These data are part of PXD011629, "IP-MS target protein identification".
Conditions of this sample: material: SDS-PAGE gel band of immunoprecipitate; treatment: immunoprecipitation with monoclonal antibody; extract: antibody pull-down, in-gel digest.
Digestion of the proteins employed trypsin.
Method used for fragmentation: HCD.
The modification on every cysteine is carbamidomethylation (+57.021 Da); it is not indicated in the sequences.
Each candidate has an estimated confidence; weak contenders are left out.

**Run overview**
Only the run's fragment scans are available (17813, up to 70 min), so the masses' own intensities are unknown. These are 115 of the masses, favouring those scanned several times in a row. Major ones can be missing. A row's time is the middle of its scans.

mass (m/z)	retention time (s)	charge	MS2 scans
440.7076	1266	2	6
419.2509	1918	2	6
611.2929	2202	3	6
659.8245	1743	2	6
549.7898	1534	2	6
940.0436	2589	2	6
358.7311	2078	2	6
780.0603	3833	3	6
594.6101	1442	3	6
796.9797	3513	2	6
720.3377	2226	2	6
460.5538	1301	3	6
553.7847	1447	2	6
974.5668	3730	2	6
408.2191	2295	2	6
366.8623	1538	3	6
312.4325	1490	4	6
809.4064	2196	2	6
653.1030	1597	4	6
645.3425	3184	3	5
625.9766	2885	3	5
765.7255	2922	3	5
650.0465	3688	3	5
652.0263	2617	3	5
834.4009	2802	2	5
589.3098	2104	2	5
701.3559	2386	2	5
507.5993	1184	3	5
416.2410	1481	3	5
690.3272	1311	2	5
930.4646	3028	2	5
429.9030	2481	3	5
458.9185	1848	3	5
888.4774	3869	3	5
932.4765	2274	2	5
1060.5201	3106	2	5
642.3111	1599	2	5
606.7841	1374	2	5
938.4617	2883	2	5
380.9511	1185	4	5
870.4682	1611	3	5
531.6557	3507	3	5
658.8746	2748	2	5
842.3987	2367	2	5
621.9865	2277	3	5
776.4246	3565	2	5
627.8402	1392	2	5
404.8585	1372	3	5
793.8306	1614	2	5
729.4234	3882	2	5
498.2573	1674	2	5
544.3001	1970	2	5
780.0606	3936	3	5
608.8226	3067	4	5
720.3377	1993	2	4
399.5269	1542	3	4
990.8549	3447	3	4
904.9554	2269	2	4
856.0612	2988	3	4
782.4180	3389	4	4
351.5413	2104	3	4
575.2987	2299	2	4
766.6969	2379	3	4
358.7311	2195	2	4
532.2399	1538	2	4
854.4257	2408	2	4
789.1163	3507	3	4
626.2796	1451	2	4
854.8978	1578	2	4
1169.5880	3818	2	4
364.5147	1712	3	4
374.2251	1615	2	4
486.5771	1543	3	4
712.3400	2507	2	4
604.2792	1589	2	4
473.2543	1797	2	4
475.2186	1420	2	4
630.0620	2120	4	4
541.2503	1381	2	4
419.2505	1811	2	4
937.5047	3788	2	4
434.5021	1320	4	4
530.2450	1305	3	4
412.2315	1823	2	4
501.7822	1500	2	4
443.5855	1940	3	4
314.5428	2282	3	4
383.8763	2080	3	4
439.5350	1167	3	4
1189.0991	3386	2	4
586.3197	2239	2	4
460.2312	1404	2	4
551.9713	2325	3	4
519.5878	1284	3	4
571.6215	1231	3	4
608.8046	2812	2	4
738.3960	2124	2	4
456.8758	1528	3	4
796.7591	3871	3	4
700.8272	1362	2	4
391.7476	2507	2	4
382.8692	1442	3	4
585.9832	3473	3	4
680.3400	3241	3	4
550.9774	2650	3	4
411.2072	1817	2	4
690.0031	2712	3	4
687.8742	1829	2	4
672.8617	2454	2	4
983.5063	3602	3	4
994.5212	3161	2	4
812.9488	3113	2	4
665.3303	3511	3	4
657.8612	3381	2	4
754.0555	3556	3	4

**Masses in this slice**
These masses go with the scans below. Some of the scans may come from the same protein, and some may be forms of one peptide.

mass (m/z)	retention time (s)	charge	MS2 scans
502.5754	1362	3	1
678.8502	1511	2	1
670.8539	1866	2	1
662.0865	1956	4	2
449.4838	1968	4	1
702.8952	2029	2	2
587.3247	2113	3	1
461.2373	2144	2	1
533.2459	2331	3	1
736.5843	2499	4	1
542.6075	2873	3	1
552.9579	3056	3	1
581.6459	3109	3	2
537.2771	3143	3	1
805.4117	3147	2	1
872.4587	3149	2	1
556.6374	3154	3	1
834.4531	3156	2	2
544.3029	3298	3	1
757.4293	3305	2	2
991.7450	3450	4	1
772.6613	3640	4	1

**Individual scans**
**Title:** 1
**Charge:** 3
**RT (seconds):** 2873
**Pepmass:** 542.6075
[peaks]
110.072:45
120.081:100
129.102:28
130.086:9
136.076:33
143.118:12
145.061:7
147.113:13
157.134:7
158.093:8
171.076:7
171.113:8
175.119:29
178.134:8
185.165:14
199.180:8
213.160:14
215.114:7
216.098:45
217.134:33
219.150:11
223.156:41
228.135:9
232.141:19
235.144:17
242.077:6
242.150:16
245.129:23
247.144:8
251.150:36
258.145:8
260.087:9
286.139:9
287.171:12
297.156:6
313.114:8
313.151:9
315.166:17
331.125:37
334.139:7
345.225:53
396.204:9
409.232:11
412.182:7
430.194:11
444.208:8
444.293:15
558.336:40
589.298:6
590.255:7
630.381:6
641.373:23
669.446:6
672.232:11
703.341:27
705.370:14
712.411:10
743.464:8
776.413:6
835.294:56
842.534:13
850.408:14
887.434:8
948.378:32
Proposed sequence: LPSQYNFAM[Oxidation]NVLGR (confidence 99%)
From: Nuclear pore membrane glycoprotein 210 (NUP210, Q8TEM1, Homo sapiens)
Fragment ions: Imm-F (120.081), Imm-Y (136.076), y1-NH3 (158.093), y1 (175.119), y2-NH3 (215.114), y2 (232.141), PSQ internal (313.151), y3 (345.225), y4 (444.293), y5 (558.336), b5 (589.298), PSQYN internal (590.255), y6-CH4SO (641.373), b6 (703.341), y6 (705.370), y7-CH4SO (712.411), y7 (776.413), b7 (850.408)

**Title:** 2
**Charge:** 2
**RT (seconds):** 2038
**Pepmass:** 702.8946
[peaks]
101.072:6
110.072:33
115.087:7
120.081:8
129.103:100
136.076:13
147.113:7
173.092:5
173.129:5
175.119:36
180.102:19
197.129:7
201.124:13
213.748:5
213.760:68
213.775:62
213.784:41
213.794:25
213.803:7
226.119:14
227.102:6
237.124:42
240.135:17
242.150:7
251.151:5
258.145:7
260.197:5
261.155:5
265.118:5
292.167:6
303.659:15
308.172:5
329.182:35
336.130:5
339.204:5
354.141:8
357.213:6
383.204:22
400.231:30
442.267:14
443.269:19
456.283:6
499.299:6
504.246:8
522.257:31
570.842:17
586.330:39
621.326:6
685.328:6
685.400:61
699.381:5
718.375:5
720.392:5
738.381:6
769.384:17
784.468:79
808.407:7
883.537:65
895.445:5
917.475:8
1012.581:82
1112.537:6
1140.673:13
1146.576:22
Proposed sequence: TYKEVVVSVPQR (confidence 99%)
From: Nuclear pore membrane glycoprotein 210 (NUP210, Q8TEM1, Homo sapiens)
Fragment ions: Imm-Q (101.072), Imm-Y (136.076), y1 (175.119), VP internal (197.129), PQ internal (226.119), a2 (237.124), KE-H2O internal (240.135), KE internal (258.145), b2 (265.118), YK internal (292.167), KEV-H2O internal (339.204), KEV internal (357.213), y3-NH3 (383.204), y3 (400.231), KEVV internal (456.283), y4 (499.299), b4-H2O (504.246), b4 (522.257), y10++ (570.842), y5 (586.330), b5 (621.326), y6 (685.400), b6 (720.392), y7 (784.468), y8 (883.537), y9 (1012.581), y10 (1140.673)

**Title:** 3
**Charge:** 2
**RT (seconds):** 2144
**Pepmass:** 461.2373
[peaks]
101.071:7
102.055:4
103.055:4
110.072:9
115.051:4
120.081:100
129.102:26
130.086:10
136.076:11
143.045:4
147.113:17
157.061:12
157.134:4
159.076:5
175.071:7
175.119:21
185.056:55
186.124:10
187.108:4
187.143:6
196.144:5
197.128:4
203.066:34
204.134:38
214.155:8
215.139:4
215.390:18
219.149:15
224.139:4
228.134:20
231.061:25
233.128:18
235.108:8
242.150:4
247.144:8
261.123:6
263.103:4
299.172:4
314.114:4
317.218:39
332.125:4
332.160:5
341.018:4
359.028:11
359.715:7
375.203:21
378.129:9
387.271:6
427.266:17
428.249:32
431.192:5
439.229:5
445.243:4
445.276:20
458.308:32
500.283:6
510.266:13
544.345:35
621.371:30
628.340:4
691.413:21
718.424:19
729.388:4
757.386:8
Proposed sequence: DDFVQIGK (confidence 99%)
From: Nuclear pore membrane glycoprotein 210 (NUP210, Q8TEM1, Homo sapiens)
Fragment ions: Imm-Q (101.071), Imm-F (120.081), y1-H2O (129.102), y1-NH3 (130.086), y1 (147.113), y2-H2O (186.124), y2-NH3 (187.108), a2 (203.066), y2 (204.134), QI-CO internal (214.155), FV-CO internal (219.149), VQ internal (228.134), b2 (231.061), DF-CO internal (235.108), QI internal (242.150), FV internal (247.144), DF internal (263.103), QIG internal (299.172), y3 (317.218), FVQ internal (375.203), b3 (378.129), y4-H2O (427.266), y4-NH3 (428.249), y4 (445.276), y5 (544.345), y6 (691.413)

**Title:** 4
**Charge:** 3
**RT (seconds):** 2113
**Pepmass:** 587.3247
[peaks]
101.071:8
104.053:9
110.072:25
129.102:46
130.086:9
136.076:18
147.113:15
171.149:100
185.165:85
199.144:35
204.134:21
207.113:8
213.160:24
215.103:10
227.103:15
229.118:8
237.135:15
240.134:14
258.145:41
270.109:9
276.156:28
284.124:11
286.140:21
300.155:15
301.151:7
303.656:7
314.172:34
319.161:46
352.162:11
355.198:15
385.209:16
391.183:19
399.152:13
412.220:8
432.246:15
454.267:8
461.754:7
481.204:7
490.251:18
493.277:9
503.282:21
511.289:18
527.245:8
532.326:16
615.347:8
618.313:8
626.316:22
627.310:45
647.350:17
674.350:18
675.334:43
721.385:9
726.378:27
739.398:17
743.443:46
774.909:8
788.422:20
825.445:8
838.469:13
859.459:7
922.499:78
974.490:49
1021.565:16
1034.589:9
Proposed sequence: VLDGPEKVPVVHVDEK (confidence 99%)
From: Nuclear pore membrane glycoprotein 210 (NUP210, Q8TEM1, Homo sapiens)
Fragment ions: Imm-H (110.072), y1-H2O (129.102), y1-NH3 (130.086), y1 (147.113), a2 (185.165), b2 (213.160), y2-H2O (258.145), DGP internal (270.109), y2 (276.156), GPE internal (284.124), LDG internal (286.140), HVD internal (352.162), PEK internal (355.198), b4 (385.209), y3 (391.183), DGPE internal (399.152), GPEK internal (412.220), PEKV internal (454.267), y8++ (461.754), HVDE internal (481.204), y4 (490.251), y9++ (511.289), PVVHV internal (532.326), y5 (627.310), PVVHVD internal (647.350), b7-H2O (721.385), y6 (726.378), b7 (739.398), y7 (825.445), b8 (838.469), y8 (922.499), y9 (1021.565), b10 (1034.589)
Another precursor seems to contribute: VVDALGNAIDGK/2 at m/z 586.32, with b2 (199.144), y2 (204.134), b3 (314.172), y3 (319.161), y4 (432.246), y5 (503.282), y7 (674.350)

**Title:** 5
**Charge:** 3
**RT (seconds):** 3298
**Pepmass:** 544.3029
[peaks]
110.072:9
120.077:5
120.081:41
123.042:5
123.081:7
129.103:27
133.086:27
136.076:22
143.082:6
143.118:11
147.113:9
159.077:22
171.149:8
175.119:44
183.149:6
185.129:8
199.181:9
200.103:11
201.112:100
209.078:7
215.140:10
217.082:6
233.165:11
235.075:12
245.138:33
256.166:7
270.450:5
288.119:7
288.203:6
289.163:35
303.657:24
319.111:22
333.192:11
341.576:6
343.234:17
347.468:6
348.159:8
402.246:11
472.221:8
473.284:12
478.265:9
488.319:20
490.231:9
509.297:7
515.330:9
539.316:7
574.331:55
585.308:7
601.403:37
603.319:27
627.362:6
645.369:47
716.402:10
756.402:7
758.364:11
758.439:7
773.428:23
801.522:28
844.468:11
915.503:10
Proposed sequence: SM[Oxidation]LAALIAAQATALNR (confidence 99%)
From: Ribonucleoprotein PTB-binding 1 (RAVER1, Q8IY67, Homo sapiens)
Fragment ions: y1 (175.119), b2 (235.075), LAA internal (256.166), y2 (289.163), b3 (348.159), y3 (402.246), b5-H2O (472.221), y4 (473.284), b5 (490.231), b6-CH4SO (539.316), y5 (574.331), b6-H2O (585.308), b6 (603.319), y6-H2O (627.362), y6 (645.369), b7 (716.402), y7-NH3 (756.402), y7 (773.428), y8 (844.468), y9 (915.503)
Another precursor seems to contribute: TGESILSLLR/2 at m/z 544.82, with b2 (159.077), b3 (288.119), y2 (288.203), y4 (488.319), y5 (601.403), y7 (801.522)

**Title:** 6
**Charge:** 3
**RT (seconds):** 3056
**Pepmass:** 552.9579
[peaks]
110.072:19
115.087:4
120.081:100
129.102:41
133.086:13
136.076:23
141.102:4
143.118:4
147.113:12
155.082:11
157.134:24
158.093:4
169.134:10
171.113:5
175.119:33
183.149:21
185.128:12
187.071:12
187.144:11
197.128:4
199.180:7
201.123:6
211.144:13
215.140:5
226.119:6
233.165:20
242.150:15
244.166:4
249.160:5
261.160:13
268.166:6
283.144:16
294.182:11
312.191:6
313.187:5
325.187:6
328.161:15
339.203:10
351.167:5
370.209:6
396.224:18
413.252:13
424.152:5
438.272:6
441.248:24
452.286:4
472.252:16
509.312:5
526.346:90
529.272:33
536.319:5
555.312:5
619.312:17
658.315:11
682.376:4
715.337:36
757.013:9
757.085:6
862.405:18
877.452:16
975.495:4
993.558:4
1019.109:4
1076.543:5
Proposed sequence: ALGEPITLFGEGPAER (confidence 99%)
From: U4/U6 small nuclear ribonucleoprotein Prp4 (PRPF4, O43172, Homo sapiens)
Fragment ions: Imm-F (120.081), a2 (157.134), y1-NH3 (158.093), y1 (175.119), b2 (185.128), GPA internal (226.119), b3 (242.150), PIT-H2O internal (294.182), PIT internal (312.191), y4 (472.252), y5 (529.272), y6 (658.315), b7 (682.376), y7 (715.337), y8 (862.405), y9 (975.495), y10 (1076.543)

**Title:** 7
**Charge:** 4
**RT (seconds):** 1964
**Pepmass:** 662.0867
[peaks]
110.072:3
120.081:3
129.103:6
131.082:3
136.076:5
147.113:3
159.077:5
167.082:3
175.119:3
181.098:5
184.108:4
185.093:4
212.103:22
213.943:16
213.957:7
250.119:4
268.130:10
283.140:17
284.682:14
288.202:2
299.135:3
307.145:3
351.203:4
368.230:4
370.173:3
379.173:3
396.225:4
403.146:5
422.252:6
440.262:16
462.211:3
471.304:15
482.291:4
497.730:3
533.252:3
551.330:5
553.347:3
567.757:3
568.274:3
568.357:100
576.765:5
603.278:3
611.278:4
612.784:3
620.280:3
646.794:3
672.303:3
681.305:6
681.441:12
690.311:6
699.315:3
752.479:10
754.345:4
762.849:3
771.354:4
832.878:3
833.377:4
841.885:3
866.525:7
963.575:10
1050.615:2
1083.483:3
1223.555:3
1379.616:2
Proposed sequence: ASPGHSPHYFAASSPTSPNALPPARK (confidence 99%)
From: Nuclear pore membrane glycoprotein 210 (NUP210, Q8TEM1, Homo sapiens)
Fragment ions: Imm-H (110.072), Imm-F (120.081), y1-H2O (129.103), a2 (131.082), Imm-Y (136.076), y1 (147.113), b2 (159.077), SP-H2O internal (167.082), PN-CO internal (184.108), SP internal (185.093), PN internal (212.103), PNA internal (283.140), y5++ (284.682), SPN internal (299.135), y7-NH3++ (368.230), SPNA internal (370.173), SPGH internal (379.173), PNAL internal (396.225), PPAR internal (422.252), y4 (471.304), y9++ (482.291), y5-NH3 (551.330), b11-H2O++ (567.757), PTSPNA internal (568.274), y5 (568.357), b11++ (576.765), b12-H2O++ (603.278), b13-H2O++ (646.794), y6 (681.441), b14-H2O++ (690.311), b14++ (699.315), y7 (752.479), b8 (771.354), b17-H2O++ (832.878), b17-H2O++ iso1 (833.377), b17++ (841.885), y8 (866.525), y9 (963.575), y10 (1050.615), b12 (1223.555), b14-H2O (1379.616)

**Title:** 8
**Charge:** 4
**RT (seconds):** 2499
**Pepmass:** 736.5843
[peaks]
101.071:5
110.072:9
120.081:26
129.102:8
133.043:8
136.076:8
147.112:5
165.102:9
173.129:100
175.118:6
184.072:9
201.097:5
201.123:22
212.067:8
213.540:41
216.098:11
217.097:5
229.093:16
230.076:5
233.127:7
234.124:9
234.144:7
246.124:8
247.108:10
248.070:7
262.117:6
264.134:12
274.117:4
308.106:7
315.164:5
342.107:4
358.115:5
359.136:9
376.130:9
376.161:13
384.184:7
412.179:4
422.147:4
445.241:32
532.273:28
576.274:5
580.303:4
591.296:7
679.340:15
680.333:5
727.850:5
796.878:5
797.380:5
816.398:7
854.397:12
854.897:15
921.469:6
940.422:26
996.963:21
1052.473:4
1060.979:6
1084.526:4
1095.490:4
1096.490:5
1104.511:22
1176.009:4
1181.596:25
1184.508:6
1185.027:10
Proposed sequence: SLNNFCSQIGDDRPISYCHFSPNSK (confidence 99%)
From: U4/U6 small nuclear ribonucleoprotein Prp4 (PRPF4, O43172, Homo sapiens)
Fragment ions: Imm-Q (101.071), Imm-H (110.072), Imm-F (120.081), y1-H2O (129.102), Imm-C(cam) (133.043), Imm-Y (136.076), y1 (147.112), a2 (173.129), NN-CO internal (201.097), b2 (201.123), SQ internal (216.098), NN internal (229.093), NF-CO internal (234.124), y2 (234.144), CS internal (248.070), NF internal (262.117), FC internal (308.106), b3 (315.164), CSQ-H2O internal (358.115), CSQ internal (376.130), NNF internal (376.161), b4-NH3 (412.179), NFC internal (422.147), y4 (445.241), y5 (532.273), b5 (576.274), y6 (679.340), y13++ (796.878), y13++ iso1 (797.380), y7 (816.398), y14++ (854.397), y14++ iso1 (854.897), y16++ (940.422), y17++ (996.963), y18-NH3++ (1052.473), y18++ (1060.979), y19-H2O++ (1095.490), y19++ (1104.511), y20-NH3++ (1176.009), y20++ (1184.508)

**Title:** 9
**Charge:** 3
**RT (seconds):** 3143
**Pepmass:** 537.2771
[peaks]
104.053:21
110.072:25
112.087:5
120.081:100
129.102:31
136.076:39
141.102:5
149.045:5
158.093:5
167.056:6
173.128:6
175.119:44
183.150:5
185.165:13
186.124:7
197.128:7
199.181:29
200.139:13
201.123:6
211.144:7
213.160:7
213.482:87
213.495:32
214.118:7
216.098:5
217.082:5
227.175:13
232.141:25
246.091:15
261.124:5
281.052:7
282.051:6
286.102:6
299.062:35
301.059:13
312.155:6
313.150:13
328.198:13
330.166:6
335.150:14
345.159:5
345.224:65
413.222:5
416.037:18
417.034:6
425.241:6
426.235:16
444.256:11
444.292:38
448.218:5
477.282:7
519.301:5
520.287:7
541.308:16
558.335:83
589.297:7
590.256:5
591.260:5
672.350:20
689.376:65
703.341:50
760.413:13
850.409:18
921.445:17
Relative to scan 1, the neutral mass is about 15.99 Da lighter. The peaks in common include that scan's b5, b6, b7, y1, y2, y3, y4 and y5. Shifted by that mass: that scan's y6 to 689.376, y7 to 760.413.
Proposed sequence: LPSQYNFAMNVLGR (confidence 99%)
From: Nuclear pore membrane glycoprotein 210 (NUP210, Q8TEM1, Homo sapiens)
Fragment ions: Imm-M (104.053), Imm-R-NH3 (112.087), Imm-F (120.081), Imm-Y (136.076), y1-NH3 (158.093), y1 (175.119), a2 (183.150), VL-CO internal (185.165), NV-CO internal (186.124), b2 (211.144), VL internal (213.160), NV internal (214.118), SQ internal (216.098), y2 (232.141), MN internal (246.091), PSQ internal (313.150), y3-NH3 (328.198), MNV internal (345.159), y3 (345.224), b4 (426.235), y4 (444.292), y5-NH3 (541.308), y5 (558.335), b5 (589.297), PSQYN internal (590.256), y6-NH3 (672.350), y6 (689.376), b6 (703.341), y7 (760.413), b7 (850.409), b8 (921.445)

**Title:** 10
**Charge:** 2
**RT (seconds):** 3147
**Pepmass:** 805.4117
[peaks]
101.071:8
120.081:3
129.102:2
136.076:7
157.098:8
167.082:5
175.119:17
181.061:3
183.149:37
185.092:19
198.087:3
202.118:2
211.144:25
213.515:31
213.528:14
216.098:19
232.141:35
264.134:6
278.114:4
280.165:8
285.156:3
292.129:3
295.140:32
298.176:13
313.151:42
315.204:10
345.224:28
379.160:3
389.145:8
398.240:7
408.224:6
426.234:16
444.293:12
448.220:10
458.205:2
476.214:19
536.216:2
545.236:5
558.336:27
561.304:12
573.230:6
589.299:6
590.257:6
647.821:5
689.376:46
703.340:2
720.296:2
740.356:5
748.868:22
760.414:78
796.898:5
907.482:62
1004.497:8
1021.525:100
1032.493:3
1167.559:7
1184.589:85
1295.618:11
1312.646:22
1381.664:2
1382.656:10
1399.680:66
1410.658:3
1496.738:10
The same neutral mass as scan 9, in a different charge state and at about the same time. Shared peaks include scan 9's b6, y1, y2, y3, y4, y5, y6 and y7.
Proposed sequence: LPSQYNFAMNVLGR (confidence 99%)
From: Nuclear pore membrane glycoprotein 210 (NUP210, Q8TEM1, Homo sapiens)
Fragment ions: Imm-Q (101.071), Imm-F (120.081), Imm-Y (136.076), PS-CO internal (157.098), PS-H2O internal (167.082), y1 (175.119), a2 (183.149), PS internal (185.092), SQ-H2O internal (198.087), b2 (211.144), SQ internal (216.098), y2 (232.141), QY-CO internal (264.134), YN internal (278.114), b3-H2O (280.165), QY internal (292.129), PSQ-H2O internal (295.140), b3 (298.176), PSQ internal (313.151), y3 (345.224), SQY internal (379.160), a4 (398.240), b4-H2O (408.224), b4 (426.234), y4 (444.293), PSQY internal (476.214), y5 (558.336), a5 (561.304), b5 (589.299), PSQYN internal (590.257), y6 (689.376), b6 (703.340), y13-NH3++ (740.356), y13++ (748.868), y7 (760.414), prec-NH3++ (796.898), y8 (907.482), y9-NH3 (1004.497), y9 (1021.525), y10-NH3 (1167.559), y10 (1184.589), y11-NH3 (1295.618), y11 (1312.646), y12-H2O (1381.664), y12-NH3 (1382.656), y12 (1399.680), y13 (1496.738)

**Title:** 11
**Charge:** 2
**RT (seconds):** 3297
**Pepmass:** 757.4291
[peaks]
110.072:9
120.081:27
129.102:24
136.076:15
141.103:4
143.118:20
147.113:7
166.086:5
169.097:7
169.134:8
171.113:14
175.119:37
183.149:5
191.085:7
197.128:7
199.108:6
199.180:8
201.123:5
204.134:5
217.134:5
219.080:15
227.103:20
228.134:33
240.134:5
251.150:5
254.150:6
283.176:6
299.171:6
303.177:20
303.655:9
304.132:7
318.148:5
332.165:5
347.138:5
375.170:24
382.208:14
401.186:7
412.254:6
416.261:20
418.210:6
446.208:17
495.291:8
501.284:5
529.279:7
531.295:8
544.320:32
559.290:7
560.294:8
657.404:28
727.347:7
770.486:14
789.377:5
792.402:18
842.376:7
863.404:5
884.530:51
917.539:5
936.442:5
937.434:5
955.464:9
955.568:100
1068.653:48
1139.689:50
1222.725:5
Proposed sequence: AGVM[Oxidation]ALANLLQIQR (confidence 99%)
From: RNA transcription, translation and transport factor protein (RTRAF, Q9Y224, Homo sapiens)
Fragment ions: y1 (175.119), M[Oxidation]A-CO internal (191.085), M[Oxidation]A internal (219.080), b3 (228.134), LAN internal (299.171), y2 (303.177), GVM[Oxidation] internal (304.132), VM[Oxidation]A internal (318.148), M[Oxidation]AL internal (332.165), b4 (375.170), b5-CH4SO (382.208), LANL internal (412.254), y3 (416.261), a5 (418.210), b5 (446.208), b6-CH4SO (495.291), a6 (531.295), y4 (544.320), b6 (559.290), y5 (657.404), b8-NH3 (727.347), y6 (770.486), y7 (884.530), y8 (955.568), y9 (1068.653), y10 (1139.689), y11-CH4SO (1222.725)

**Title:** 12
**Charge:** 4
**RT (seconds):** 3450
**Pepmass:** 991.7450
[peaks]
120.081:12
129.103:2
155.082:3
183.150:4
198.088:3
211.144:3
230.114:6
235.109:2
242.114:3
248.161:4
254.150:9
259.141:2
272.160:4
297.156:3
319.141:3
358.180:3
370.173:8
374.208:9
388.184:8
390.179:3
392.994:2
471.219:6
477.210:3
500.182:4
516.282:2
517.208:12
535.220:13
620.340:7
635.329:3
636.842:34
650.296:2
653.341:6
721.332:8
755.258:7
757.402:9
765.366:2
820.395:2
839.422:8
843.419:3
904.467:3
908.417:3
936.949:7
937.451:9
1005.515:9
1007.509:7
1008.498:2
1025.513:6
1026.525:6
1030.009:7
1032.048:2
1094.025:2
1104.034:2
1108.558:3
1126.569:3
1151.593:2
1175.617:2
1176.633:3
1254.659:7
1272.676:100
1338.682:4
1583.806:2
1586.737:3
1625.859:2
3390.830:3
Proposed sequence: TGTQM[Oxidation]PIYVTGITNHQNPFSFGNAVPGLTFHWSVTK (confidence 90%)
From: Nuclear pore membrane glycoprotein 210 (NUP210, Q8TEM1, Homo sapiens)
Fragment ions: Imm-F (120.081), y1-H2O (129.103), PG internal (155.082), PI-CO internal (183.150), PI internal (211.144), TQ internal (230.114), FS internal (235.109), b3-H2O (242.114), y2 (248.161), VPG internal (254.150), TGI internal (272.160), FGN internal (319.141), M[Oxidation]PI internal (358.180), b4-H2O (370.173), PIY internal (374.208), b4 (388.184), FGNA internal (390.179), b5-CH4SO (471.219), PGLTF internal (516.282), b5-H2O (517.208), b5 (535.220), y5 (620.340), y11++ (636.842), PFSFGN internal (650.296), PGLTFH internal (653.341), y6 (757.402), y7 (904.467), b8 (908.417), b17++ (936.949), b17++ iso1 (937.451), y8 (1005.515), y10 (1175.617), y11-H2O (1254.659), y11 (1272.676)

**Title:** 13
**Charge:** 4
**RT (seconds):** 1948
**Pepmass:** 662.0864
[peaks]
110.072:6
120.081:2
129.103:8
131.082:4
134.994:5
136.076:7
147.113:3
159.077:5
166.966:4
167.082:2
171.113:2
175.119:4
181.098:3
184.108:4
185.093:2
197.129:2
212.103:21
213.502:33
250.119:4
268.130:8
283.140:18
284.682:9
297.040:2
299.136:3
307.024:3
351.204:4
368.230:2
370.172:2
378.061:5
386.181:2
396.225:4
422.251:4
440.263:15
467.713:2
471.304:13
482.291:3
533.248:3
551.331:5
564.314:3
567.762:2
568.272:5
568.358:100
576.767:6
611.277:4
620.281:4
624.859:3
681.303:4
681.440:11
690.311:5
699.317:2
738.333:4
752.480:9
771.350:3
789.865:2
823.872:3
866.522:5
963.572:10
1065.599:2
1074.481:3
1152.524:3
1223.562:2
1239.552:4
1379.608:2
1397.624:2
The same precursor as scan 7 and at about the same time. Recurring here: that scan's y4, y5, y5++, y6, y7, y8, y9 and y9++.
Proposed sequence: ASPGHSPHYFAASSPTSPNALPPARK (confidence 99%)
From: Nuclear pore membrane glycoprotein 210 (NUP210, Q8TEM1, Homo sapiens)
Fragment ions: Imm-H (110.072), Imm-F (120.081), y1-H2O (129.103), a2 (131.082), Imm-Y (136.076), y1 (147.113), b2 (159.077), SP-H2O internal (167.082), PN-CO internal (184.108), SP internal (185.093), PN internal (212.103), PNA internal (283.140), y5++ (284.682), SPN internal (299.136), y7-NH3++ (368.230), SPNA internal (370.172), b8++ (386.181), PNAL internal (396.225), PPAR internal (422.251), b9++ (467.713), y4 (471.304), y9++ (482.291), y5-NH3 (551.331), b11-H2O++ (567.762), PTSPNA internal (568.272), y5 (568.358), b11++ (576.767), y12++ (624.859), y6 (681.440), b14-H2O++ (690.311), b14++ (699.317), y7 (752.480), b8 (771.350), y8 (866.522), y9 (963.572), b11 (1152.524), b12 (1223.562), b14-H2O (1379.608), b14 (1397.624)

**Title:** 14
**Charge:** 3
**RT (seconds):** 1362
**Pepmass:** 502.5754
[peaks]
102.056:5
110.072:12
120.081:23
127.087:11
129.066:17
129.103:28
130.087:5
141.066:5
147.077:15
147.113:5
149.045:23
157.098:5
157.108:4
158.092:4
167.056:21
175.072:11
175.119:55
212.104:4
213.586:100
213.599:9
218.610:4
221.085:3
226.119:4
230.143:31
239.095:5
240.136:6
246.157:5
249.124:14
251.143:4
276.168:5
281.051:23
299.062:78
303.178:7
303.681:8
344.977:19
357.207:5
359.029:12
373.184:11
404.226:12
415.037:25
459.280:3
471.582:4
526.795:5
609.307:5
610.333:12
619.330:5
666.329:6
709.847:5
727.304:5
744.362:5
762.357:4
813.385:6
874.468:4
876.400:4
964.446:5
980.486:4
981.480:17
Proposed sequence: SSNLRGECTPTQR (confidence 99%)
From: Nuclear pore membrane glycoprotein 210 (NUP210, Q8TEM1, Homo sapiens)
Fragment ions: Imm-E (102.056), a2 (147.077), y1-H2O (157.108), y1-NH3 (158.092), b2 (175.072), y1 (175.119), y4++ (251.143), y2 (303.178), y3 (404.226), y10++ (609.307), y11++ (666.329), y12++ (709.847), b7 (744.362), y6 (762.357)

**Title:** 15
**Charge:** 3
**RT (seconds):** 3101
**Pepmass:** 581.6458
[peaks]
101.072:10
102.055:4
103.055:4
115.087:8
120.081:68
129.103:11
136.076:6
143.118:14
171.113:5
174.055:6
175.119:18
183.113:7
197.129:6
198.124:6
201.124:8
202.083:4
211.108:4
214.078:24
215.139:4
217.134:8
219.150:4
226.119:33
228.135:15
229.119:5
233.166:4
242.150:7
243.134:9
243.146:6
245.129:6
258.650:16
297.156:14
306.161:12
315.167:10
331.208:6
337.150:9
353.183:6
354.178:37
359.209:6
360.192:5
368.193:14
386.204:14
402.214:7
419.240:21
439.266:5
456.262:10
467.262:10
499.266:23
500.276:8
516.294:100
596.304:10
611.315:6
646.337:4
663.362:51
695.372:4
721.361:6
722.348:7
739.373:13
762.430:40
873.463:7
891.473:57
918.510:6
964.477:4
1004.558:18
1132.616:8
Proposed sequence: INSAPQQIEVFPPFR (confidence 99%)
From: Nuclear pore membrane glycoprotein 210 (NUP210, Q8TEM1, Homo sapiens)
Fragment ions: Imm-Q (101.072), Imm-E (102.055), Imm-F (120.081), y1 (175.119), PQ-CO internal (198.124), EV-CO internal (201.124), NS internal (202.083), b2-NH3 (211.108), IE-CO internal (215.139), FP-CO internal (217.134), PQ internal (226.119), b2 (228.135), EV internal (229.119), QI internal (242.150), IE internal (243.134), FP internal (245.129), y4++ (258.650), b3-H2O (297.156), b3 (315.167), PQQ internal (354.178), b4-H2O (368.193), b4 (386.204), y3-NH3 (402.214), y3 (419.240), PQQI internal (467.262), y4-NH3 (499.266), y4 (516.294), PQQIE internal (596.304), b6 (611.315), y5-NH3 (646.337), y5 (663.362), PQQIEV internal (695.372), b7-H2O (721.361), b7-NH3 (722.348), b7 (739.373), y6 (762.430), y7-H2O (873.463), y7 (891.473), b9-NH3 (964.477), y8 (1004.558), y9 (1132.616)

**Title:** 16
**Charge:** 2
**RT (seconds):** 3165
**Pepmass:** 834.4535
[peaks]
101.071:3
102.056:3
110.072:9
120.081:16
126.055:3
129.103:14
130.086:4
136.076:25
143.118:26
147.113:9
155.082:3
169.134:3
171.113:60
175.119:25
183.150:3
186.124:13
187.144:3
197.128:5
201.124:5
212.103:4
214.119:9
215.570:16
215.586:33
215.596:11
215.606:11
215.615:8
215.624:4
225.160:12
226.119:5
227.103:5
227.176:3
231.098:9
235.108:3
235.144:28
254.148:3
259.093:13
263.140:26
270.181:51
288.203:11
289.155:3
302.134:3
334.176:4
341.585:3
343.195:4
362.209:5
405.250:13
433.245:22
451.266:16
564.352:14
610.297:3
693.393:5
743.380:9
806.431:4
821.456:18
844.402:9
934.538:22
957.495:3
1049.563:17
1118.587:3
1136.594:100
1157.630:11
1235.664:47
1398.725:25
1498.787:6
Proposed sequence: AVVYVSDIQELYIR (confidence 99%)
From: Nuclear pore membrane glycoprotein 210 (NUP210, Q8TEM1, Homo sapiens)
Fragment ions: Imm-Q (101.071), Imm-E (102.056), Imm-Y (136.076), a2 (143.118), b2 (171.113), y1 (175.119), VY-CO internal (235.144), VY internal (263.140), b3 (270.181), y2 (288.203), VSD internal (302.134), VVY internal (362.209), a4 (405.250), b4 (433.245), y3 (451.266), y4 (564.352), y5 (693.393), y6 (821.456), y7 (934.538), y8 (1049.563), y9-H2O (1118.587), y9 (1136.594), y10 (1235.664), y11 (1398.725)

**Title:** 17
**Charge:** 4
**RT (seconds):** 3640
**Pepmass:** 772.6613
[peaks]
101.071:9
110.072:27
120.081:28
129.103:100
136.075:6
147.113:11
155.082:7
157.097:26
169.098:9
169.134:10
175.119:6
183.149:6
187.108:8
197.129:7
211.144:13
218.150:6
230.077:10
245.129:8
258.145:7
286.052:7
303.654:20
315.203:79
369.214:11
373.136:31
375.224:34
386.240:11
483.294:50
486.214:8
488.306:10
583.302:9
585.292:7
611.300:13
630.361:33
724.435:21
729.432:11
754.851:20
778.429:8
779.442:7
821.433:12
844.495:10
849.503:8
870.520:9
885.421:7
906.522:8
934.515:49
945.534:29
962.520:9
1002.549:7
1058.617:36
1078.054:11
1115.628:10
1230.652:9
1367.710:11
Proposed sequence: GVAM[Oxidation]VHPLLPGSSTIMIHDLCLVFPAPAK (confidence 99%)
From: Nuclear pore membrane glycoprotein 210 (NUP210, Q8TEM1, Homo sapiens)
Fragment ions: Imm-H (110.072), Imm-F (120.081), a2 (129.103), y1 (147.113), PG internal (155.082), b2 (157.097), PA internal (169.098), PL-CO internal (183.149), PL internal (211.144), y2 (218.150), FP internal (245.129), y3 (315.203), y4-NH3 (369.214), y4 (386.240), y5 (483.294), a6 (583.302), b6 (611.300), y6 (630.361), y7 (729.432), b8 (821.433), b9-CH4SO (870.520), a9 (906.522), b9 (934.515), y9 (1002.549), y10 (1115.628), y11 (1230.652), y12 (1367.710)

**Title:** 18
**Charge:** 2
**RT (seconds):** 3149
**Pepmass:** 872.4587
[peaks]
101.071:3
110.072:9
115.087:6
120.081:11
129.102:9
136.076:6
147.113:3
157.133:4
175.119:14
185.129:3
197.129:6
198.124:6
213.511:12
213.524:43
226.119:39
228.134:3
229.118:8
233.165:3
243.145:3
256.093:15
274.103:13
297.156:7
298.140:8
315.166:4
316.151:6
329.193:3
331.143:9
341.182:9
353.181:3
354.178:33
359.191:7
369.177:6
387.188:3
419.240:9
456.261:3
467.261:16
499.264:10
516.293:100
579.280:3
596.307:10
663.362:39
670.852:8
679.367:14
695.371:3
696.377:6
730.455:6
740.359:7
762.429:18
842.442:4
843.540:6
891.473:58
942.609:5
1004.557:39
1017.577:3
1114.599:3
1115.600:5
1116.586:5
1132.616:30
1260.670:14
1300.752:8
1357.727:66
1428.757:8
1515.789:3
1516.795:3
Compared with scan 15, the neutral mass is about 0.99 Da heavier. The peaks in common include that scan's y1, y3, y4, y5, y6, y7, y8 and y9. Shifted by that mass: that scan's b2 to 229.118, b3 to 316.151, b4 to 387.188, b7 to 740.359.
Proposed sequence: IN[Deamidated]SAPQQIEVFPPFR (confidence 99%)
From: Nuclear pore membrane glycoprotein 210 (NUP210, Q8TEM1, Homo sapiens)
Fragment ions: Imm-Q (101.071), Imm-F (120.081), y1 (175.119), PQ-CO internal (198.124), PQ internal (226.119), b2 (229.118), N[Deamidated]SA-H2O internal (256.093), N[Deamidated]SA internal (274.103), APQ internal (297.156), b3-H2O (298.140), b3 (316.151), PQQ internal (354.178), a4 (359.191), b4-H2O (369.177), b4 (387.188), y3 (419.240), PQQI internal (467.261), y4-NH3 (499.264), y4 (516.293), PQQIE internal (596.307), y5 (663.362), y11-NH3++ (670.852), y11++ (679.367), PQQIEV internal (695.371), b7 (740.359), y6 (762.429), y7 (891.473), y8 (1004.557), y9-H2O (1114.599), y9 (1132.616), y10 (1260.670), y11 (1357.727), y12 (1428.757), y13 (1515.789), y13 iso1 (1516.795)

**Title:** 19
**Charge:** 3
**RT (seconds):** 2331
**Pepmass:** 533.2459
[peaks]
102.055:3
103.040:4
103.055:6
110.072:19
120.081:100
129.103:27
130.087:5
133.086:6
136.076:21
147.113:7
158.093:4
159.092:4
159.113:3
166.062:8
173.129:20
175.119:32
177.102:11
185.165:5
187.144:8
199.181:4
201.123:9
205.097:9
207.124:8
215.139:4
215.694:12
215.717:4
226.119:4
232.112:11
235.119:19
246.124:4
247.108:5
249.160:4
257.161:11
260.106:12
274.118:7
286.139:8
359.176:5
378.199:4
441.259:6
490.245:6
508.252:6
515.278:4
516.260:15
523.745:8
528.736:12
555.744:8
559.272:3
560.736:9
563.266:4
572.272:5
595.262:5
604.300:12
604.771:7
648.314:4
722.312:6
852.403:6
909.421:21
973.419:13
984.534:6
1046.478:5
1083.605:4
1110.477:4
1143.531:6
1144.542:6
Proposed sequence: FGSVPHGGFGM[Oxidation]GFER (confidence 90%)
From: Asparaginyl-tRNA synthetase (NARS2, Q96I59, Homo sapiens)
Fragment ions: Imm-E (102.055), Imm-H (110.072), Imm-F (120.081), y1-NH3 (158.093), y1 (175.119), a2 (177.102), b2 (205.097), y3++ (226.119), b3-H2O (274.118), y4-H2O (490.245), y4 (508.252), y10-CH4SO++ (523.745), y10++ (555.744), y11-H2O++ (595.262), y6-CH4SO (648.314), y8-CH4SO (852.403), y9-CH4SO (909.421), y9 (973.419), y10-CH4SO (1046.478), y10 (1110.477), y11-CH4SO (1143.531), y11-CH4SO iso1 (1144.542)

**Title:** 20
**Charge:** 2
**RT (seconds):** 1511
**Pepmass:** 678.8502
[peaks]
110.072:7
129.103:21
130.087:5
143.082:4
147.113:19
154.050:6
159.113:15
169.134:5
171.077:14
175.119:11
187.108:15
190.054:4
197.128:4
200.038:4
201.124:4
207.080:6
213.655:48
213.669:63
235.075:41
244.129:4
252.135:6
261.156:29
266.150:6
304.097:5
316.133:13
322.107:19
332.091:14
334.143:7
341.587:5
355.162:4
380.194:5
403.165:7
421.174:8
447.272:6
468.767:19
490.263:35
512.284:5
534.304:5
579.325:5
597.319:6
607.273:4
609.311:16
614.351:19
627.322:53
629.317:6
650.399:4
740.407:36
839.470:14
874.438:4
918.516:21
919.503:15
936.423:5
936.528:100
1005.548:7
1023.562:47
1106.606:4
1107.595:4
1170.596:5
Proposed sequence: VSM[Oxidation]SPVLHTQNK (confidence 99%)
From: Nuclear pore membrane glycoprotein 210 (NUP210, Q8TEM1, Homo sapiens)
Fragment ions: Imm-H (110.072), y1-H2O (129.103), y1-NH3 (130.087), y1 (147.113), a2 (159.113), PV-CO internal (169.134), b2 (187.108), PV internal (197.128), SM[Oxidation]-CO internal (207.080), SM[Oxidation] internal (235.075), y2-NH3 (244.129), y2 (261.156), SM[Oxidation]S-H2O internal (304.097), b3-H2O (316.133), SM[Oxidation]S internal (322.107), b3 (334.143), b4-H2O (403.165), b4 (421.174), PVLH internal (447.272), y8++ (468.767), y4 (490.263), y9++ (512.284), y11-CH4SO++ (597.319), y5-H2O (609.311), y5 (627.322), y11++ (629.317), y6 (740.407), y7 (839.470), y8-H2O (918.516), y8-NH3 (919.503), y8 (936.528), y9-H2O (1005.548), y9 (1023.562), y10 (1170.596)

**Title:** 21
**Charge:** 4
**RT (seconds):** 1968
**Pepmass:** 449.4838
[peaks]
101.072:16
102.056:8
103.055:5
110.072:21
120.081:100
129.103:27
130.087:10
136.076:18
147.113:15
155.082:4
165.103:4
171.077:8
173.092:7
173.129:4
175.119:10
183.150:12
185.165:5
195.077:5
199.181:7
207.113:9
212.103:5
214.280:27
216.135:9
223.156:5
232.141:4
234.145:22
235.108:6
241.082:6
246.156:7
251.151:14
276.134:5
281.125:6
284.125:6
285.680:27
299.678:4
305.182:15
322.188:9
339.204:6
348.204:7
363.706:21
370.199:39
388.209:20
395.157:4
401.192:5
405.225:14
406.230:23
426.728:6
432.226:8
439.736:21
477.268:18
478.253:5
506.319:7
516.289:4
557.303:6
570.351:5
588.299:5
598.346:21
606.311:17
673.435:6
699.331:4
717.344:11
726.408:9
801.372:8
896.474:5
Proposed sequence: HLHPIQTSFQEATASK (confidence 99%)
From: Nuclear pore membrane glycoprotein 210 (NUP210, Q8TEM1, Homo sapiens)
Fragment ions: Imm-Q (101.072), Imm-E (102.056), Imm-H (110.072), Imm-F (120.081), y1-H2O (129.103), y1-NH3 (130.087), y1 (147.113), AT-H2O internal (155.082), AT internal (173.092), SF-CO internal (207.113), y2-H2O (216.135), a2 (223.156), y2 (234.145), SF internal (235.108), b2 (251.151), FQ internal (276.134), b5++ (299.678), y3 (305.182), PIQ internal (339.204), LHP internal (348.204), b6++ (363.706), b3-H2O (370.199), b3 (388.209), b7-H2O++ (405.225), y4 (406.230), y5 (477.268), a5 (570.351), y6-H2O (588.299), b5 (598.346), y6 (606.311), y7-NH3 (717.344), b6 (726.408), b8-H2O (896.474)

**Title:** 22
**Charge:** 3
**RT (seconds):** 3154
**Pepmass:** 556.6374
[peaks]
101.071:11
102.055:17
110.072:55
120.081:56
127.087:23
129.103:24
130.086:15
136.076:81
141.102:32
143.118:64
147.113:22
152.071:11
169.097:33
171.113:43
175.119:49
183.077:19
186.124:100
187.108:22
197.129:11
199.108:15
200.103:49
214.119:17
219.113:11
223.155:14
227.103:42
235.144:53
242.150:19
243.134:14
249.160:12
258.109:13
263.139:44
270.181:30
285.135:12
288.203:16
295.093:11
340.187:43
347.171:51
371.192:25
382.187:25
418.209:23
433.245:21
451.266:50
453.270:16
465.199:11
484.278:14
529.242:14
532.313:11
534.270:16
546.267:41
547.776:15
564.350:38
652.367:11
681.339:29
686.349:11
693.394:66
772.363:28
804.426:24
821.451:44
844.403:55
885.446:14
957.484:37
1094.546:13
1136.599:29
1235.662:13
The same neutral mass as scan 16, in a different charge state and at about the same time. Shared peaks include that scan's y1, y2, y3, y4, y5, y6, y9 and y10.
Proposed sequence: AVVYVSDIQELYIR (confidence 99%)
From: Nuclear pore membrane glycoprotein 210 (NUP210, Q8TEM1, Homo sapiens)
Fragment ions: Imm-Q (101.071), Imm-E (102.055), Imm-Y (136.076), a2 (143.118), b2 (171.113), y1 (175.119), b3 (270.181), y2 (288.203), IQE internal (371.192), b4 (433.245), y3 (451.266), YVSD internal (465.199), IQEL internal (484.278), b5 (532.313), y4 (564.350), y5 (693.394), y6-NH3 (804.426), y6 (821.451), y9 (1136.599), y10 (1235.662)

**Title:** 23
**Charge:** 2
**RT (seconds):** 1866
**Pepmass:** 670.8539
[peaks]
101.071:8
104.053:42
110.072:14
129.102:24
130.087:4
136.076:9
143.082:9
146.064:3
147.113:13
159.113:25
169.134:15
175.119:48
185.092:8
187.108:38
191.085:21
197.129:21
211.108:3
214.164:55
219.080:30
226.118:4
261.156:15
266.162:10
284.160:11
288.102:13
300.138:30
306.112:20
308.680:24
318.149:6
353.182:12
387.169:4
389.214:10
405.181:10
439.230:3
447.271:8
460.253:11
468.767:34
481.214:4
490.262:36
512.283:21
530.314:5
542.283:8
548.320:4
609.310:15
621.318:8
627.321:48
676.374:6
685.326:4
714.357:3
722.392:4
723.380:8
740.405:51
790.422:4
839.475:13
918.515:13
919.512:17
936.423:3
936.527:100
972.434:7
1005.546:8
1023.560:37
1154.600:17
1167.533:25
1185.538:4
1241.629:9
Against scan 20, this peptide measures about 15.99 Da lighter. The peaks in common include scan 20's y4, y5, y6, y7, y8, y8++, y9 and y9++. Moved by the same mass, divided by the ion's charge: scan 20's b3 to 318.149, b4 to 405.181, y10 to 1154.600, y11++ to 621.318.
Proposed sequence: VSMSPVLHTQNK (confidence 99%)
From: Nuclear pore membrane glycoprotein 210 (NUP210, Q8TEM1, Homo sapiens)
Fragment ions: Imm-Q (101.071), Imm-M (104.053), Imm-H (110.072), y1-H2O (129.102), y1-NH3 (130.087), y1 (147.113), a2 (159.113), PV-CO internal (169.134), SP internal (185.092), b2 (187.108), SM-CO internal (191.085), PV internal (197.129), SM internal (219.080), y2 (261.156), SPV internal (284.160), SMS-H2O internal (288.102), b3-H2O (300.138), SMS internal (306.112), b3 (318.149), b4-H2O (387.169), y3 (389.214), b4 (405.181), PVLH internal (447.271), y8-NH3++ (460.253), y8++ (468.767), HTQN internal (481.214), y4 (490.262), y9++ (512.283), PVLHT internal (548.320), y5-H2O (609.310), y11++ (621.318), y5 (627.321), PVLHTQ internal (676.374), y6-H2O (722.392), y6-NH3 (723.380), y6 (740.405), y7 (839.475), y8-H2O (918.515), y8 (936.527), y9-H2O (1005.546), y9 (1023.560), y10 (1154.600), y11 (1241.629)

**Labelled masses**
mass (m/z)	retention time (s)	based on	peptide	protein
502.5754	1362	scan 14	SSNLRGECTPTQR	NUP210
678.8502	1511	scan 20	VSM[Oxidation]SPVLHTQNK	NUP210
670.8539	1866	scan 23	VSMSPVLHTQNK	NUP210
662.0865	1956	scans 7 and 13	ASPGHSPHYFAASSPTSPNALPPARK	NUP210
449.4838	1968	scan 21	HLHPIQTSFQEATASK	NUP210
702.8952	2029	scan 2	TYKEVVVSVPQR	NUP210
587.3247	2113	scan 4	VLDGPEKVPVVHVDEK	NUP210
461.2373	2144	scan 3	DDFVQIGK	NUP210
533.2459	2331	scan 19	FGSVPHGGFGM[Oxidation]GFER	NARS2
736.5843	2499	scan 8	SLNNFCSQIGDDRPISYCHFSPNSK	PRPF4
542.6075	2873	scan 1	LPSQYNFAM[Oxidation]NVLGR	NUP210
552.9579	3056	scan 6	ALGEPITLFGEGPAER	PRPF4
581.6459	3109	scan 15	INSAPQQIEVFPPFR	NUP210
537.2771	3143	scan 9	LPSQYNFAMNVLGR	NUP210
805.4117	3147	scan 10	LPSQYNFAMNVLGR	NUP210
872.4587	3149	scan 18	IN[Deamidated]SAPQQIEVFPPFR	NUP210
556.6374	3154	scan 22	AVVYVSDIQELYIR	NUP210
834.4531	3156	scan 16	AVVYVSDIQELYIR	NUP210
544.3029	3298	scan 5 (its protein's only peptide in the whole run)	SM[Oxidation]LAALIAAQATALNR	RAVER1 (rests on one peptide)
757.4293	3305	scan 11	AGVM[Oxidation]ALANLLQIQR	RTRAF
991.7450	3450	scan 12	TGTQM[Oxidation]PIYVTGITNHQNPFSFGNAVPGLTFHWSVTK	NUP210
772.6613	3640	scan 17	GVAM[Oxidation]VHPLLPGSSTIMIHDLCLVFPAPAK	NUP210

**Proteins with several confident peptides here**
- Scans 1, 2, 3, 4, 7, 9, 10, 12, 13, 14, 15, 16, 17, 18, 20, 21, 22 and 23: 12 peptides of Nuclear pore membrane glycoprotein 210 (NUP210, Q8TEM1, Homo sapiens). These scans cover residues 942-984, 1068-1082, 1181-1216, 1233-1246, 1322-1337, 1379-1390, 1430-1437, 1545-1556, 1561-1576, 1585-1597 and 1847-1872 of its 1887 residues.
- Scans 6 and 8: 2 peptides of U4/U6 small nuclear ribonucleoprotein Prp4 (PRPF4, O43172, Homo sapiens). These scans cover residues 114-129 and 220-244 of its 522 residues.